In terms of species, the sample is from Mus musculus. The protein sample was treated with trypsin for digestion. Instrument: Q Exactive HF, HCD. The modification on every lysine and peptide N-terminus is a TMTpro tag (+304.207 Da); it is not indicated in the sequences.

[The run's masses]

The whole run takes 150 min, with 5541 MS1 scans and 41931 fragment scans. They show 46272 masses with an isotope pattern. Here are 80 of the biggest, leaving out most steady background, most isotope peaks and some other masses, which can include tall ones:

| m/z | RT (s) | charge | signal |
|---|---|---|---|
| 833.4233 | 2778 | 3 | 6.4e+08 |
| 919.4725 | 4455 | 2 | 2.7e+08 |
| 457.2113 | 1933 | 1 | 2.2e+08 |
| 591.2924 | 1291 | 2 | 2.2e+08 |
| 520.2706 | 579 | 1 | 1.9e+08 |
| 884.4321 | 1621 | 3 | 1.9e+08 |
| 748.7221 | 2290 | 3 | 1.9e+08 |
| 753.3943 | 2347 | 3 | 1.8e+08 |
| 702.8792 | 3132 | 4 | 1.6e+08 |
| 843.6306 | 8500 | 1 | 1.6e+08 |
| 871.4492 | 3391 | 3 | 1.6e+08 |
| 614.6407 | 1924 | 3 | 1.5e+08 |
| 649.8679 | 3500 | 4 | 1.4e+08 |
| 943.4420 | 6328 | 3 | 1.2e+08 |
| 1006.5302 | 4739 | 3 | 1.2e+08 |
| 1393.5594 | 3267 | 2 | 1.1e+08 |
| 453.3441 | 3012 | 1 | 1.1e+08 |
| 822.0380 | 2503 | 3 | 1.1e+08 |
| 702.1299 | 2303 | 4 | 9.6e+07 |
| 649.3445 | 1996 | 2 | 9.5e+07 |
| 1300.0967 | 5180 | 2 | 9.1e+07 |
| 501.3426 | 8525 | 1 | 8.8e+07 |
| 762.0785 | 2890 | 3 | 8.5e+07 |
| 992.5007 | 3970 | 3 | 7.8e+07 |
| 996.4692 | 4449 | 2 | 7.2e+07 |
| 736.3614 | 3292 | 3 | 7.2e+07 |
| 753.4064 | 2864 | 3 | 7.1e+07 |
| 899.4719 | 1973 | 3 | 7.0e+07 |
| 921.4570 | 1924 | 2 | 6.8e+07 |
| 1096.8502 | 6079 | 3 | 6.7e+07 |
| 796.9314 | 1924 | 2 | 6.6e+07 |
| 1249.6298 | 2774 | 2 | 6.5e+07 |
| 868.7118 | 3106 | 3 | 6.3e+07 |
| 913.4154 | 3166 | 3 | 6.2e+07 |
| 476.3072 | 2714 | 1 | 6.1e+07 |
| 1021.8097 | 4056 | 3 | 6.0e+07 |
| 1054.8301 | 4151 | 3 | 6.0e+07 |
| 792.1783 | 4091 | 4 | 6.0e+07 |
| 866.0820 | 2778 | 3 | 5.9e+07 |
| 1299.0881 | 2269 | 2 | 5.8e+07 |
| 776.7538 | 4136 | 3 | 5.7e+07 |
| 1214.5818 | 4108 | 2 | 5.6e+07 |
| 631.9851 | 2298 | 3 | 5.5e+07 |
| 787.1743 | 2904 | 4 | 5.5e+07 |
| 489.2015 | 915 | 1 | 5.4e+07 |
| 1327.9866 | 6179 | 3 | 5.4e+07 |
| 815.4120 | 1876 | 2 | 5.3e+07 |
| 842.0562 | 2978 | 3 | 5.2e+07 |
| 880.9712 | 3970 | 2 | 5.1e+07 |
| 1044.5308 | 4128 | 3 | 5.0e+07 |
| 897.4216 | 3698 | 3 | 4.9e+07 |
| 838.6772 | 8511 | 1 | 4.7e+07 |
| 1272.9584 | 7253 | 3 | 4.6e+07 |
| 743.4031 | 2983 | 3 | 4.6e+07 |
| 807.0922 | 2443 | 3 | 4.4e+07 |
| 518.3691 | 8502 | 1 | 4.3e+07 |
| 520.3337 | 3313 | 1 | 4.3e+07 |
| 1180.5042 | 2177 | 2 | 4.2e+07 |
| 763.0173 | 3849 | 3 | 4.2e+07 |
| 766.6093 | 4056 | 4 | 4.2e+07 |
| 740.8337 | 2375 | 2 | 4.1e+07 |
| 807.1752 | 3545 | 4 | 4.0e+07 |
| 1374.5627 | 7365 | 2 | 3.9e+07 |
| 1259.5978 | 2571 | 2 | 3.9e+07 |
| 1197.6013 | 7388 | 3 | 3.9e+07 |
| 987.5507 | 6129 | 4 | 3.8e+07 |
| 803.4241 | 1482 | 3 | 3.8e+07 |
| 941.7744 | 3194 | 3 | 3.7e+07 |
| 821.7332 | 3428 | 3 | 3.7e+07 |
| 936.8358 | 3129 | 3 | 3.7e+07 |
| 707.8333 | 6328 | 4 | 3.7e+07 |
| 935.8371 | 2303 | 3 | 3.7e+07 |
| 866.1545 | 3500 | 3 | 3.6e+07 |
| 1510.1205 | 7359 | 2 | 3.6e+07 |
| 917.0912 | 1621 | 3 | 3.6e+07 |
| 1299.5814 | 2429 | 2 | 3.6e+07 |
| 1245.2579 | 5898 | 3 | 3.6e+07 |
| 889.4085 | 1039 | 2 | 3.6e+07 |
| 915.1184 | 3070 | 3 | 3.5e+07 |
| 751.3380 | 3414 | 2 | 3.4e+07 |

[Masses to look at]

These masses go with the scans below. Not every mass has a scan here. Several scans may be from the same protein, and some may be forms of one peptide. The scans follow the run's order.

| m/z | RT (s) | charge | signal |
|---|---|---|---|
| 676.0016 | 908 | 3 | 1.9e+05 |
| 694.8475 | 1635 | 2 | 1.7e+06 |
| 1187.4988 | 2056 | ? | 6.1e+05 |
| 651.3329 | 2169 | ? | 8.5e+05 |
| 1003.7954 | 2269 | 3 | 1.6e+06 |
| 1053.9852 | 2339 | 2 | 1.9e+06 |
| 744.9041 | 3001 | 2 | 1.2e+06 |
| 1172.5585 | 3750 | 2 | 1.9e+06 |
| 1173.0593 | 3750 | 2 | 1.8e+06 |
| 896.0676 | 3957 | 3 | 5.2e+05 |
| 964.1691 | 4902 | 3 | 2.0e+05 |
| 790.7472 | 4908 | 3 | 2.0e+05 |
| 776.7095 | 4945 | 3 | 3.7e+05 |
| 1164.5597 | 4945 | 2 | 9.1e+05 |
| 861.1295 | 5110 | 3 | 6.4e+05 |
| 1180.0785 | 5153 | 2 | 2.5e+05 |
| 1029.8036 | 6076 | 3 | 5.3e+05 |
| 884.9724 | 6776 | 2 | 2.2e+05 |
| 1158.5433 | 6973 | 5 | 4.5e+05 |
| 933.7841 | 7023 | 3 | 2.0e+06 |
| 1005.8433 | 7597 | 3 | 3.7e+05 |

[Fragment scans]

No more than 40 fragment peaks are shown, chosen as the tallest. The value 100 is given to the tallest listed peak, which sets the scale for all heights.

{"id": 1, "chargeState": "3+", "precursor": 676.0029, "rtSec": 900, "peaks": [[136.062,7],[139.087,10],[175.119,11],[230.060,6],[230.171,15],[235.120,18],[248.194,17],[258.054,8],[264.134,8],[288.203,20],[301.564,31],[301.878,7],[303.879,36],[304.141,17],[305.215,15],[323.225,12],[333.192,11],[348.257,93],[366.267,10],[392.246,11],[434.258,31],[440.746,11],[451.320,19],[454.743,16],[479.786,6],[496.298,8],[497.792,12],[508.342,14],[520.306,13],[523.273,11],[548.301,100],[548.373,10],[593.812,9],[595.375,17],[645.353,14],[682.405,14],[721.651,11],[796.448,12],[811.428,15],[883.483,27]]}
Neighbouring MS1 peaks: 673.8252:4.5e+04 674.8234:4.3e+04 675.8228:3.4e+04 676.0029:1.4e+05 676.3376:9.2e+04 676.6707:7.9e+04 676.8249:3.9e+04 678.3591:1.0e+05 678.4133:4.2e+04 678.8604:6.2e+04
Fragment annotation: y1+ (451.320), y2+ (508.342), y3+ (595.375), y4+ (682.405), y5+ (796.448), y6+ (883.483), b1+ (434.258), b2+ (548.301), b3+ (645.353), y4-NH3++ (333.192), y9-H3PO4++ (593.812), b5-H3PO4+ (811.428), b7-H3PO4++ (523.273), a2+ (520.306), internal-PH (235.120), whole tag (305.215)
Proposed peptides: {"ENPPS[+79.9663]PHSNSSGK": "99%"}
From: Swi5-dependent recombination DNA repair protein 1 homolog (Sfr1, Q8BP27)

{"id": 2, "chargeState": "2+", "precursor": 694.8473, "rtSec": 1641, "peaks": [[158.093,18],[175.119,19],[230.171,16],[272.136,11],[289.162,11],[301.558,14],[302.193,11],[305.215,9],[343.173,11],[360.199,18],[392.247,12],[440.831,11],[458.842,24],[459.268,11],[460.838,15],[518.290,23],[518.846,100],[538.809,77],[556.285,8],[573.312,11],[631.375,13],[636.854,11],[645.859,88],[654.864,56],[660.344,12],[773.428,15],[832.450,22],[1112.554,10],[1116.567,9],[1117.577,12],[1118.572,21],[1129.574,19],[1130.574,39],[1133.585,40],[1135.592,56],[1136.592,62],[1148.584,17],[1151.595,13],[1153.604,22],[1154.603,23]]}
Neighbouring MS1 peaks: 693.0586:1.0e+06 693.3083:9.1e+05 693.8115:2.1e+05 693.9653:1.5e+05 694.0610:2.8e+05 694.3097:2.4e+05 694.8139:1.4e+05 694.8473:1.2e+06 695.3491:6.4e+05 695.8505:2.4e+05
Fragment annotation: y1+ (175.119), y3+ (289.162), y4+ (360.199), y5+ (459.268), y6+ (573.312), y7+ (660.344), y8+ (773.428), b1+ (392.247), y1-NH3+ (158.093), y3-NH3+ (272.136), y4-NH3+ (343.173), y6-NH3+ (556.285), b3-H3PO4+ (518.290), b4-H3PO4+ (631.375), b6-H3PO4+ (832.450), precursor-H3PO4++ (645.859), whole tag (305.215)
Proposed peptides: {"SGS[+79.9663]LSNVAGGR": "98%"}
From: Caskin-1 (Caskin1, Q6P9K8)

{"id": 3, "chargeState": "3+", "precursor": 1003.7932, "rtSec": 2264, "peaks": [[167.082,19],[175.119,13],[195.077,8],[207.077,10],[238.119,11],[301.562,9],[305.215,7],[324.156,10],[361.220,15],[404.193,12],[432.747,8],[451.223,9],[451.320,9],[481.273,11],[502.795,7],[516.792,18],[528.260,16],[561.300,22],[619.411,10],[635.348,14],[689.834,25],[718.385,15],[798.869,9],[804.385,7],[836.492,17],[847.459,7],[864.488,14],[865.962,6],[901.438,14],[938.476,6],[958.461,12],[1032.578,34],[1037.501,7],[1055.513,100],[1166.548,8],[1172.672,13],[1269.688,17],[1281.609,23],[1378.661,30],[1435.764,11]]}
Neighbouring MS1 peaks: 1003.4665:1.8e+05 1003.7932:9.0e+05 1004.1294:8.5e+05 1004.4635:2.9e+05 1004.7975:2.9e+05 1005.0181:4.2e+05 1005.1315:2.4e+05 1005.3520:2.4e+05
Fragment annotation: y1+ (175.119), y3+ (361.220), y5+ (561.300), y8+ (804.385), y9+ (901.438), y9++ (451.223), y10+ (958.461), y11+ (1055.513), y11++ (528.260), y13+ (1281.609), y14+ (1378.661), y14++ (689.834), b6+ (864.488), b6++ (432.747), b7++ (481.273), b8+ (1032.578), b8++ (516.792), y11-H2O+ (1037.501), y12-H2O+ (1166.548), b6-NH3+ (847.459), b11-H3PO4+ (1269.688), b11-H3PO4++ (635.348), a6+ (836.492), internal-PPE (324.156), whole tag (305.215)
Proposed peptides: {"RSSGTAPAPAS[+79.9663]PS[+79.9663]PPEPGPGGEAESVR": "99%"}
From: Spastin (Spast, Q9QYY8)

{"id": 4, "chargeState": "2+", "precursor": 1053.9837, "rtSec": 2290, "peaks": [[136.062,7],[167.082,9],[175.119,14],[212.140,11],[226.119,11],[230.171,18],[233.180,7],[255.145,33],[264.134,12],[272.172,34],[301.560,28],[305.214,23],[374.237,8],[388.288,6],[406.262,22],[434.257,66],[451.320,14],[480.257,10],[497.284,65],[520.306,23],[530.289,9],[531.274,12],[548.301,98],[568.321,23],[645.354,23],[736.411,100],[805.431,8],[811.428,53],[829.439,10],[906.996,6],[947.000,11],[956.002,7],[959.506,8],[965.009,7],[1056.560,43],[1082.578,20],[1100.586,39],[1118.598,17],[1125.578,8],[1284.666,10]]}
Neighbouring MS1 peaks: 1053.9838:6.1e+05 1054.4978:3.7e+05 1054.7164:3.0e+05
Fragment annotation: y1+ (175.119), y2+ (272.172), y4+ (497.284), y5+ (568.321), y7+ (736.411), b1+ (434.257), b2+ (548.301), b3+ (645.354), y2-NH3+ (255.145), y4-NH3+ (480.257), y8-H3PO4+ (805.431), y11-H3PO4+ (1100.586), b2-H2O+ (530.289), b2-NH3+ (531.274), b5-H3PO4+ (811.428), a1+ (406.262), a2+ (520.306), internal-PQ (226.119), whole tag (305.214)
Proposed peptides: {"ENPPS[+79.9663]PPTS[+79.9663]PAAPQPR": "95%"}
From: Swi5-dependent recombination DNA repair protein 1 homolog (Sfr1, Q8BP27)

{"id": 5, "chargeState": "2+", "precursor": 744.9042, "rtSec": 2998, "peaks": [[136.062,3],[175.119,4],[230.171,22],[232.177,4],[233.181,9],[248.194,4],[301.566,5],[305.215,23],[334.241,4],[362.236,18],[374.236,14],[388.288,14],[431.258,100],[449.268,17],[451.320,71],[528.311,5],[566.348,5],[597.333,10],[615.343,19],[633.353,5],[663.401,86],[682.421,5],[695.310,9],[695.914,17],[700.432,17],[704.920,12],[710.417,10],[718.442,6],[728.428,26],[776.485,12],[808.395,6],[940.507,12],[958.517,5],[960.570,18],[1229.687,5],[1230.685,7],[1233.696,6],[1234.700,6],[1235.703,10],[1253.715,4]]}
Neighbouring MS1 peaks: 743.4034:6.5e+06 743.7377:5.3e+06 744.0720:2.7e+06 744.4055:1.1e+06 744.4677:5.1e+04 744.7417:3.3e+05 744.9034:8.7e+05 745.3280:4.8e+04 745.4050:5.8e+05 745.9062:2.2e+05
Fragment annotation: y1+ (451.320), y2+ (566.348), y3+ (663.401), y4+ (776.485), y6+ (960.570), b1+ (362.236), b2-H3PO4+ (431.258), b3-H3PO4+ (528.311), b4-H3PO4+ (615.343), b4-H2O+ (695.310), b5-H3PO4+ (728.428), b5-H2O+ (808.395), b7-H3PO4+ (940.507), a1+ (334.241), precursor-H3PO4++ (695.914), whole tag (305.215)
Proposed peptides: {"GS[+79.9663]PSLPDK": "99%"}
From: Dedicator of cytokinesis protein 3 (Dock3, Q8CIQ7)

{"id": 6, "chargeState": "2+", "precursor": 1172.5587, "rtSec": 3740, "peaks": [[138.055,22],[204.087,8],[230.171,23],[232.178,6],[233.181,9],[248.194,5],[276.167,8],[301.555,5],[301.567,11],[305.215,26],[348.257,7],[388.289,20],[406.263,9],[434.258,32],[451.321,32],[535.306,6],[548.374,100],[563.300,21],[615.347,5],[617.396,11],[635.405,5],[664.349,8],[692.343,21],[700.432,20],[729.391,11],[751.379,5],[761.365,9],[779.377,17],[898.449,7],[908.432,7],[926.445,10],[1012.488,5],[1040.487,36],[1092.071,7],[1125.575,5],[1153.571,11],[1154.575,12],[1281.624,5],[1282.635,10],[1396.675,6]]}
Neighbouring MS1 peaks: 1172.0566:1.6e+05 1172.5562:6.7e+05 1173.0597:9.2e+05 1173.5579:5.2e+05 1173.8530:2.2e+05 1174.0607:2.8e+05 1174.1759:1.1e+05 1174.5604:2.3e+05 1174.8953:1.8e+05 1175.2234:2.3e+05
Fragment annotation: y1+ (451.321), y2+ (548.374), y3+ (635.405), b1+ (434.258), b2+ (563.300), b3+ (692.343), b4+ (779.377), b5+ (926.445), b6+ (1040.487), b7+ (1153.571), b8+ (1281.624), y3-H2O+ (617.396), b4-H2O+ (761.365), b5-H2O+ (908.432), a1+ (406.263), a2+ (535.306), a3+ (664.349), a4+ (751.379), a5+ (898.449), a6+ (1012.488), a7+ (1125.575), whole tag (305.215), b7+ isotope (1154.575)
Proposed peptides: {"EEESFNIQNS[+79.9663]M[+15.9949]SPK": "65%", "EEESFNIQNSM[+15.9949]S[+79.9663]PK": "35%"}
From: Chondroitin sulfate proteoglycan 5 (Cspg5, Q71M36)

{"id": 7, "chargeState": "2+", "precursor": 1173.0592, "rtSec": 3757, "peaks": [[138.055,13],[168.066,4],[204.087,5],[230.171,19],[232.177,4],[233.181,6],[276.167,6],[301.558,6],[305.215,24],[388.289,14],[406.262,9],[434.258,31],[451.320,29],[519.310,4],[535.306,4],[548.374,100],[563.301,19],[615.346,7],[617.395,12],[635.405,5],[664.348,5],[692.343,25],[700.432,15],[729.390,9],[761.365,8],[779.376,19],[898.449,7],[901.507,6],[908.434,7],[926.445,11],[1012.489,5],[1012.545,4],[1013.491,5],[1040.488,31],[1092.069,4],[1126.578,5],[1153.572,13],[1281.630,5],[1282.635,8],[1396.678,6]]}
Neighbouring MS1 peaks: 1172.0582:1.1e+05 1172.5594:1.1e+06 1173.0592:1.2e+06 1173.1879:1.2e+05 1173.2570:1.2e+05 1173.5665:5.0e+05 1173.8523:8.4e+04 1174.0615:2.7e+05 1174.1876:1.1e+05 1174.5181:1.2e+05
Fragment annotation: y1+ (451.320), y2+ (548.374), y3+ (635.405), b1+ (434.258), b2+ (563.301), b3+ (692.343), b4+ (779.376), b5+ (926.445), b6+ (1040.488), b7+ (1153.572), b8+ (1281.630), y3-H2O+ (617.395), b4-H2O+ (761.365), b5-H2O+ (908.434), a1+ (406.262), a2+ (535.306), a3+ (664.348), a5+ (898.449), a6+ (1012.489), whole tag (305.215), a6+ isotope (1013.491), b8+ isotope (1282.635)
Proposed peptides: {"EEESFNIQNS[+79.9663]M[+15.9949]SPK via the M+1 peak": "65%", "EEESFNIQNSM[+15.9949]S[+79.9663]PK via the M+1 peak": "35%"}
From: Chondroitin sulfate proteoglycan 5 (Cspg5, Q71M36)

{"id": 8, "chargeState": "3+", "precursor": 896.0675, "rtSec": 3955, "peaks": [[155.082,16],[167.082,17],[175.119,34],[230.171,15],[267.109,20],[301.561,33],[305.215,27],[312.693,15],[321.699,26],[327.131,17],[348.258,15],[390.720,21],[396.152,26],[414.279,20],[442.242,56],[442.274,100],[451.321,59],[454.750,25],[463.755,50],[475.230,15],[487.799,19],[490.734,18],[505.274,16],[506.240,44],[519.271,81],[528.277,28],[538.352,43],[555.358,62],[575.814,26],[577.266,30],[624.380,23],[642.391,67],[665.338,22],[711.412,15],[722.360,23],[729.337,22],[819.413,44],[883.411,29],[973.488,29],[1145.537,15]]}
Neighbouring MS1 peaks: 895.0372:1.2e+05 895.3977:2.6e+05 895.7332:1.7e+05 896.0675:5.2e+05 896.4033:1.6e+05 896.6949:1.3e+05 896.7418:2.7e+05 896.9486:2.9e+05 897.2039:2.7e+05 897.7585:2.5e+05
Fragment annotation: y1+ (175.119), y4+ (506.240), b1+ (442.274), b2+ (555.358), b3+ (642.391), b3++ (321.699), b7++ (577.266), y4-CH4SO+ (442.242), y7-H3PO4+ (729.337), y9-H3PO4+ (883.411), y10-H3PO4++ (490.734), b3-H2O+ (624.380), b3-H2O++ (312.693), b4-H2O+ (711.412), b6-H3PO4++ (463.755), b7-H3PO4++ (528.277), a1+ (414.279), internal-GP (155.082), internal-GDGP (327.131), whole tag (305.215)
Proposed peptides: {"HISSS[+79.9663]QELLGDGPPGPGS[+79.9663]PM[+15.9949]SR": "65%", "HISS[+79.9663]SQELLGDGPPGPGS[+79.9663]PM[+15.9949]SR": "20%"}
From: Caskin-1 (Caskin1, Q6P9K8)

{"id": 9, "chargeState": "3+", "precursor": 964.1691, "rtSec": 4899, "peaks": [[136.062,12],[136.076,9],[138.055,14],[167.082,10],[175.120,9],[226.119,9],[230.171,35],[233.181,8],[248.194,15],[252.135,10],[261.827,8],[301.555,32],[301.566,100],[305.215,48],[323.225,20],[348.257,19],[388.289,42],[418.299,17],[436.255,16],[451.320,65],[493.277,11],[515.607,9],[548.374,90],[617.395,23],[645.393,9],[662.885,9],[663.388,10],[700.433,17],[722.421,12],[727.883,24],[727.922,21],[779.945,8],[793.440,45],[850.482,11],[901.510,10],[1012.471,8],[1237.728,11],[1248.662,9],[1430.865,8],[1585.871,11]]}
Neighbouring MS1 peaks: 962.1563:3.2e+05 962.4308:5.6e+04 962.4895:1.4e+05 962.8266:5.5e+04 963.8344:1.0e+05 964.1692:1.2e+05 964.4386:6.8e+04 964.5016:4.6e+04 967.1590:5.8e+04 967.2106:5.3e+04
Fragment annotation: y1+ (451.320), y2+ (548.374), b1+ (418.299), b5+ (1237.728), b6++ (662.885), b8+ (1585.871), b8++ (793.440), y3-H3PO4+ (617.395), whole tag (305.215), b6++ isotope (663.388)
Proposed peptides: {"LKEEESFNIQNSM[+15.9949]S[+79.9663]PK via the M+1 peak": "85%"}
From: Chondroitin sulfate proteoglycan 5 (Cspg5, Q71M36)

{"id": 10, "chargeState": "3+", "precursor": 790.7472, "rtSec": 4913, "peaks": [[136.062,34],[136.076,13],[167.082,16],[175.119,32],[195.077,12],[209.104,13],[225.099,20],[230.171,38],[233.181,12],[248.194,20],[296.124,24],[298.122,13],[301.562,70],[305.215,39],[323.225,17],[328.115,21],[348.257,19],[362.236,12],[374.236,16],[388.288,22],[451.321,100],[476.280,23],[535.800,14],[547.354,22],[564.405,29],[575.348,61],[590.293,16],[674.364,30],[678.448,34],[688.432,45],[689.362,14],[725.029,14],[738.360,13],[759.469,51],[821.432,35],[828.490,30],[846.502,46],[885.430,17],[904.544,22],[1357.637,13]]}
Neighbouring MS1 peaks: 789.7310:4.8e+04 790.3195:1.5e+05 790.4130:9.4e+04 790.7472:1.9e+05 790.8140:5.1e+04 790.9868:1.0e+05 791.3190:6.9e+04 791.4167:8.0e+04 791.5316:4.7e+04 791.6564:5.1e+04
Fragment annotation: y1+ (451.321), y2+ (564.405), y3+ (678.448), y5+ (904.544), b1+ (362.236), b2+ (476.280), b3+ (575.348), b4+ (688.432), b5+ (759.469), b6+ (846.502), b8++ (535.800), b6-H2O+ (828.490), a3+ (547.354), internal-SH (225.099), whole tag (305.215)
Proposed peptides: {"GNVLASHSPMS[+79.9663]PENIK via the M+1 peak": "80%", "GNVLASHS[+79.9663]PMSPENIK via the M+1 peak": "20%"}
From: Dedicator of cytokinesis protein 3 (Dock3, Q8CIQ7)

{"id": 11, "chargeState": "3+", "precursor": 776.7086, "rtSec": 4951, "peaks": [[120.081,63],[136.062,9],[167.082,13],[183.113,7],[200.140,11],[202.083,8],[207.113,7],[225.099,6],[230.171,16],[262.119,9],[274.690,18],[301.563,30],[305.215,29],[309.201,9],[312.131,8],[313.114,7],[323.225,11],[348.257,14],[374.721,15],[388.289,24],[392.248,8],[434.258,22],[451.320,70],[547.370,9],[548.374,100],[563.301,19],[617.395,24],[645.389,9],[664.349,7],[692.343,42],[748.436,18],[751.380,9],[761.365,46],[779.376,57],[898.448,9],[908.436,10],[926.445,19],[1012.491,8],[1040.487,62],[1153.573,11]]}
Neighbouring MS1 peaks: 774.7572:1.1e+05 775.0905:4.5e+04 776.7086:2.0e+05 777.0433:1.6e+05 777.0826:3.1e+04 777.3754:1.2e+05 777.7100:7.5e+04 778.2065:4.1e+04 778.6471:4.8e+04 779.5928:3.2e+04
Fragment annotation: y1+ (451.320), y2+ (548.374), y2++ (274.690), b1+ (434.258), b2+ (563.301), b3+ (692.343), b4+ (779.376), b5+ (926.445), b6+ (1040.487), b7+ (1153.573), y3-H3PO4+ (617.395), y3-H3PO4++ (309.201), y4-H3PO4+ (748.436), y4-H3PO4++ (374.721), b4-H2O+ (761.365), b5-H2O+ (908.436), a3+ (664.349), a4+ (751.380), a5+ (898.448), a6+ (1012.491), internal-NS (202.083), internal-FN (262.119), immonium F (120.081), whole tag (305.215)
Proposed peptides: {"EEESFNIQNSMS[+79.9663]PK": "99%"}
From: Chondroitin sulfate proteoglycan 5 (Cspg5, Q71M36)

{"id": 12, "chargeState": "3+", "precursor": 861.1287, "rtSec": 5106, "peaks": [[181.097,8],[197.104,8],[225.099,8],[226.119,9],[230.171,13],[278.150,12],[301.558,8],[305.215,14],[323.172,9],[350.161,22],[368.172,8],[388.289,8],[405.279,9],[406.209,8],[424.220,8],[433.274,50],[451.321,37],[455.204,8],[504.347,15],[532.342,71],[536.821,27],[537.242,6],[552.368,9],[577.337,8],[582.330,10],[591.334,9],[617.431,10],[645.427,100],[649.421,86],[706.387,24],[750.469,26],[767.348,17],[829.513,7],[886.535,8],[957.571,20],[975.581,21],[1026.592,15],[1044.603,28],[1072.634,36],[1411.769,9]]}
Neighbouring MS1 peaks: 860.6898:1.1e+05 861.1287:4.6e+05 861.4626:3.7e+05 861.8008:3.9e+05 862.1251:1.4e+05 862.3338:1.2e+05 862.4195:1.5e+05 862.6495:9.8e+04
Fragment annotation: y1+ (451.321), y2+ (552.368), y3+ (649.421), y4+ (750.469), y6+ (975.581), y7+ (1072.634), y7++ (536.821), b1+ (433.274), b2+ (532.342), b3+ (645.427), b5+ (829.513), b6+ (886.535), b7+ (957.571), b8+ (1044.603), b9++ (591.334), b8-H2O+ (1026.592), b9-H2O++ (582.330), b11-H3PO4+ (1411.769), b11-H3PO4++ (706.387), a1+ (405.279), a2+ (504.347), a3+ (617.431), internal-SH-CO (197.104), internal-SH (225.099), internal-PQ (226.119), internal-PPQ (323.172), internal-PPQT (424.220), internal-PSGASH (537.242), whole tag (305.215)
Proposed peptides: {"QVLPSGASHFT[+79.9663]PPQTPTK": "95%"}
From: Caskin-1 (Caskin1, Q6P9K8)

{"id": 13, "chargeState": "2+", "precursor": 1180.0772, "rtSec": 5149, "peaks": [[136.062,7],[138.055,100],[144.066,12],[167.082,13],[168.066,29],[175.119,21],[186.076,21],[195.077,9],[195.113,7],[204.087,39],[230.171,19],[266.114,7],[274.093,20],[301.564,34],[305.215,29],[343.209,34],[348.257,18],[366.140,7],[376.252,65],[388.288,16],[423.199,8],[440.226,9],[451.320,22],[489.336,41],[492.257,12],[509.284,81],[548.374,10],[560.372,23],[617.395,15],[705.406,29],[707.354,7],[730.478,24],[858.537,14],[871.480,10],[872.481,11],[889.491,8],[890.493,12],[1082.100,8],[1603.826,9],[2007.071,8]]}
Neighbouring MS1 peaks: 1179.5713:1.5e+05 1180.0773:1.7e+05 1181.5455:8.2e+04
Fragment annotation: y1+ (175.119), y3+ (343.209), b1+ (376.252), b2+ (489.336), b3+ (560.372), b4+ (617.395), b5+ (730.478), b6+ (858.537), y5-H3PO4+ (509.284), y7-H3PO4+ (705.406), y9-H3PO4+ (889.491), a1+ (348.257), whole tag (305.215), y9-H3PO4+ isotope (890.493)
Proposed peptides: {"ALAGLQSSSAT[+79.9663]PSPVPS[+79.9663]PAR via the M+1 peak": "30%", "ALAGLQS[+79.9663]SSATPSPVPS[+79.9663]PAR via the M+1 peak": "25%", "ALAGLQSS[+79.9663]SATPSPVPS[+79.9663]PAR via the M+1 peak": "20%", "ALAGLQSSS[+79.9663]ATPSPVPS[+79.9663]PAR via the M+1 peak": "15%"}
From: Caskin-1 (Caskin1, Q6P9K8)

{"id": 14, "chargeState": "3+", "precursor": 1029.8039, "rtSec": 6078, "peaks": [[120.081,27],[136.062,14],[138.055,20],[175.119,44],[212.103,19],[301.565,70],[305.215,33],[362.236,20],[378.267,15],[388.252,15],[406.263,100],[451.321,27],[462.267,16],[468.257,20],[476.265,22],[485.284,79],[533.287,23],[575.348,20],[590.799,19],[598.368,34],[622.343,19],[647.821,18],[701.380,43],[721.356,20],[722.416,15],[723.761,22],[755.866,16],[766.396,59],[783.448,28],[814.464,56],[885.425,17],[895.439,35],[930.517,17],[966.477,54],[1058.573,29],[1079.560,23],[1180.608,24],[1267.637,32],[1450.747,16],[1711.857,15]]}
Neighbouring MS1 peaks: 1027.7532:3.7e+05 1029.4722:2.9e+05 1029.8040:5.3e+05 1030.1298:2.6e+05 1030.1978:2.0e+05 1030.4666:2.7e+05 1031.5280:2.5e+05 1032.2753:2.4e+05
Fragment annotation: y1+ (175.119), y4+ (485.284), y5+ (622.343), y7+ (766.396), y8+ (895.439), y9+ (966.477), y10+ (1079.560), y11+ (1180.608), y12+ (1267.637), b1+ (406.263), y4-NH3+ (468.257), b4-H3PO4+ (701.380), b5-H3PO4+ (814.464), b6-H3PO4++ (476.265), b7-H3PO4++ (533.287), b9-H3PO4++ (647.821), b10-H3PO4++ (721.356), a1+ (378.267), internal-PN (212.103), immonium F (120.081), whole tag (305.215)
Proposed peptides: {"TPS[+79.9663]ELHNDNFS[+79.9663]LSTIAEGSHPNVR via the M+1 peak": "45%", "TPS[+79.9663]ELHNDNFSLST[+79.9663]IAEGSHPNVR via the M+1 peak": "20%", "T[+79.9663]PSELHNDNFS[+79.9663]LSTIAEGSHPNVR via the M+1 peak": "15%", "TPS[+79.9663]ELHNDNFSLS[+79.9663]TIAEGSHPNVR via the M+1 peak": "10%"}
From: Chondroitin sulfate proteoglycan 5 (Cspg5, Q71M36)

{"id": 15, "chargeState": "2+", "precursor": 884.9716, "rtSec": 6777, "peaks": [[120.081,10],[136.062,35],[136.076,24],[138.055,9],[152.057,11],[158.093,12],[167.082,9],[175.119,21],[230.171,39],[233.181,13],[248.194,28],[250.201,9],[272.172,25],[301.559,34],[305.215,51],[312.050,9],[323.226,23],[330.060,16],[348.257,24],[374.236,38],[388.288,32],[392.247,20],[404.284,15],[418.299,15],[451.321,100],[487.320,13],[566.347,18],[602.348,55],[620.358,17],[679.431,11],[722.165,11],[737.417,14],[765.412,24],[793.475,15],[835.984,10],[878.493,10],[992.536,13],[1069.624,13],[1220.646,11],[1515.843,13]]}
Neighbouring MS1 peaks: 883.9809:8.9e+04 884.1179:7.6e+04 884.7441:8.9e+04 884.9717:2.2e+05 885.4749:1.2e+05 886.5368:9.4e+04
Fragment annotation: y1+ (451.321), y2+ (566.347), y3+ (679.431), y4+ (793.475), y6+ (1069.624), b2-H3PO4+ (487.320), b3-H3PO4+ (602.348), b4-H3PO4+ (765.412), b5-H3PO4+ (878.493), b6-H3PO4+ (992.536), b8-H3PO4+ (1220.646), precursor-H3PO4++ (835.984), immonium Y (136.076), whole tag (305.215)
Proposed peptides: {"S[+79.9663]LDYLNLDK": "99%"}
From: Macrophage immunometabolism regulator (Macir, Q8VEB3)

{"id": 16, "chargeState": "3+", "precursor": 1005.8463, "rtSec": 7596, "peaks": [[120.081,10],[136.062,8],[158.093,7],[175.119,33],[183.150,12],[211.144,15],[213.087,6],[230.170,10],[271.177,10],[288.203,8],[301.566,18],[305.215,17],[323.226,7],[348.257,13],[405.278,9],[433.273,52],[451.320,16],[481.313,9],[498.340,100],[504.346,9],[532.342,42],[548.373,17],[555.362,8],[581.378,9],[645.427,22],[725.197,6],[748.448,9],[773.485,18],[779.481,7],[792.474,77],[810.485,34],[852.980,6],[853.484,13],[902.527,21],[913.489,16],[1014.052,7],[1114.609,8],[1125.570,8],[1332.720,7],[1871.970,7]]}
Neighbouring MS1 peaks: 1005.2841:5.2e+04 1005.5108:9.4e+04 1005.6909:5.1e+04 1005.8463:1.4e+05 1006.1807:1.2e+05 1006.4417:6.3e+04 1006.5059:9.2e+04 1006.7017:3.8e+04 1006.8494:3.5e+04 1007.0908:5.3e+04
Fragment annotation: y1+ (175.119), y2+ (288.203), y4+ (498.340), b1+ (433.273), b2+ (532.342), b3+ (645.427), b4+ (773.485), b5+ (902.527), b7+ (1114.609), b9+ (1332.720), y1-NH3+ (158.093), y2-NH3+ (271.177), y4-NH3+ (481.313), y5-H3PO4+ (581.378), y7-H3PO4+ (792.474), b15-H3PO4++ (1014.052), a1+ (405.278), a2+ (504.346), internal-PI-CO (183.150), internal-PI (211.144), internal-PD (213.087), immonium F (120.081), whole tag (305.215)
Proposed peptides: {"QVLQEPDFAQS[+79.9663]LLRDPNT[+79.9663]PIIR via the M+1 peak": "99%"}
From: Frizzled-3 (Fzd3, Q61086)

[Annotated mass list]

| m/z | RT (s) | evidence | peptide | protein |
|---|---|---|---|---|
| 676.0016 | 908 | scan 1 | ENPPS[+79.9663]PHSNSSGK | Sfr1 |
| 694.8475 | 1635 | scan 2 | SGS[+79.9663]LSNVAGGR | Caskin1 |
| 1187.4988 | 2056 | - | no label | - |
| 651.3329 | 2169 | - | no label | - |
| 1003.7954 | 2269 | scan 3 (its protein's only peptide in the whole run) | RSSGTAPAPAS[+79.9663]PS[+79.9663]PPEPGPGGEAESVR | Spast (rests on one peptide) |
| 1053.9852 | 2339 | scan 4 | ENPPS[+79.9663]PPTS[+79.9663]PAAPQPR | Sfr1 |
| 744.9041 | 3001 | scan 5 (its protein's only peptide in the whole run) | GS[+79.9663]PSLPDK | Dock3 (rests on one peptide) |
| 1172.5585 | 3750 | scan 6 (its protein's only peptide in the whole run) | EEESFNIQNS[+79.9663]M[+15.9949]SPK (site uncertain) | Cspg5 (rests on one peptide) |
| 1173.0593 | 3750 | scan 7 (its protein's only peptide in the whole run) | EEESFNIQNS[+79.9663]M[+15.9949]SPK via the M+1 peak (site uncertain) | Cspg5 (rests on one peptide) |
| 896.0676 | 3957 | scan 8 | HISSS[+79.9663]QELLGDGPPGPGS[+79.9663]PM[+15.9949]SR (site uncertain) | Caskin1 |
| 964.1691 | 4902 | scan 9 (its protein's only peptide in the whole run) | LKEEESFNIQNSM[+15.9949]S[+79.9663]PK via the M+1 peak | Cspg5 (rests on one peptide) |
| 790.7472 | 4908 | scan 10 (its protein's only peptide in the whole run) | GNVLASHSPMS[+79.9663]PENIK via the M+1 peak (site uncertain) | Dock3 (rests on one peptide) |
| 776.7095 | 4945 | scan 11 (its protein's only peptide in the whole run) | EEESFNIQNSMS[+79.9663]PK | Cspg5 (rests on one peptide) |
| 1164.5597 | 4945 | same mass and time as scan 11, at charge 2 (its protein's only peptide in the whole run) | EEESFNIQNSMS[+79.9663]PK | Cspg5 (rests on one peptide) |
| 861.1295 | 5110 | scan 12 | QVLPSGASHFT[+79.9663]PPQTPTK | Caskin1 |
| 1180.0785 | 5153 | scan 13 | ALAGLQSSSAT[+79.9663]PSPVPS[+79.9663]PAR via the M+1 peak (site uncertain) | Caskin1 |
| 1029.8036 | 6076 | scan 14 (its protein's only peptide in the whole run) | TPS[+79.9663]ELHNDNFS[+79.9663]LSTIAEGSHPNVR via the M+1 peak (site uncertain) | Cspg5 (rests on one peptide) |
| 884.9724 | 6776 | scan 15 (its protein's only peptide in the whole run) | S[+79.9663]LDYLNLDK | Macir (rests on one peptide) |
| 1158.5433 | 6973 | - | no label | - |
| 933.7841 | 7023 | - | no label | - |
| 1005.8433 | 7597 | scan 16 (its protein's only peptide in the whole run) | QVLQEPDFAQS[+79.9663]LLRDPNT[+79.9663]PIIR via the M+1 peak | Fzd3 (rests on one peptide) |

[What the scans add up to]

- Scans 1 and 4: 2 peptides of Swi5-dependent recombination DNA repair protein 1 homolog (Sfr1, Q8BP27). These scans cover residues 63-78 and 111-123 of its 319 residues.
- Scans 2, 8, 12 and 13: 4 peptides of Caskin-1 (Caskin1, Q6P9K8). These scans cover residues 388-398, 706-727, 769-786 and 1288-1307 of its 1431 residues.
- Scans 5 and 10: 2 peptides of Dedicator of cytokinesis protein 3 (Dock3, Q8CIQ7). These scans cover residues 1645-1660 and 1762-1769 of its 2027 residues.
- Scans 6, 7, 9, 11 and 14: 3 peptides of Chondroitin sulfate proteoglycan 5 (Cspg5, Q71M36). These scans cover residues 465-488 and 530-545 of its 566 residues.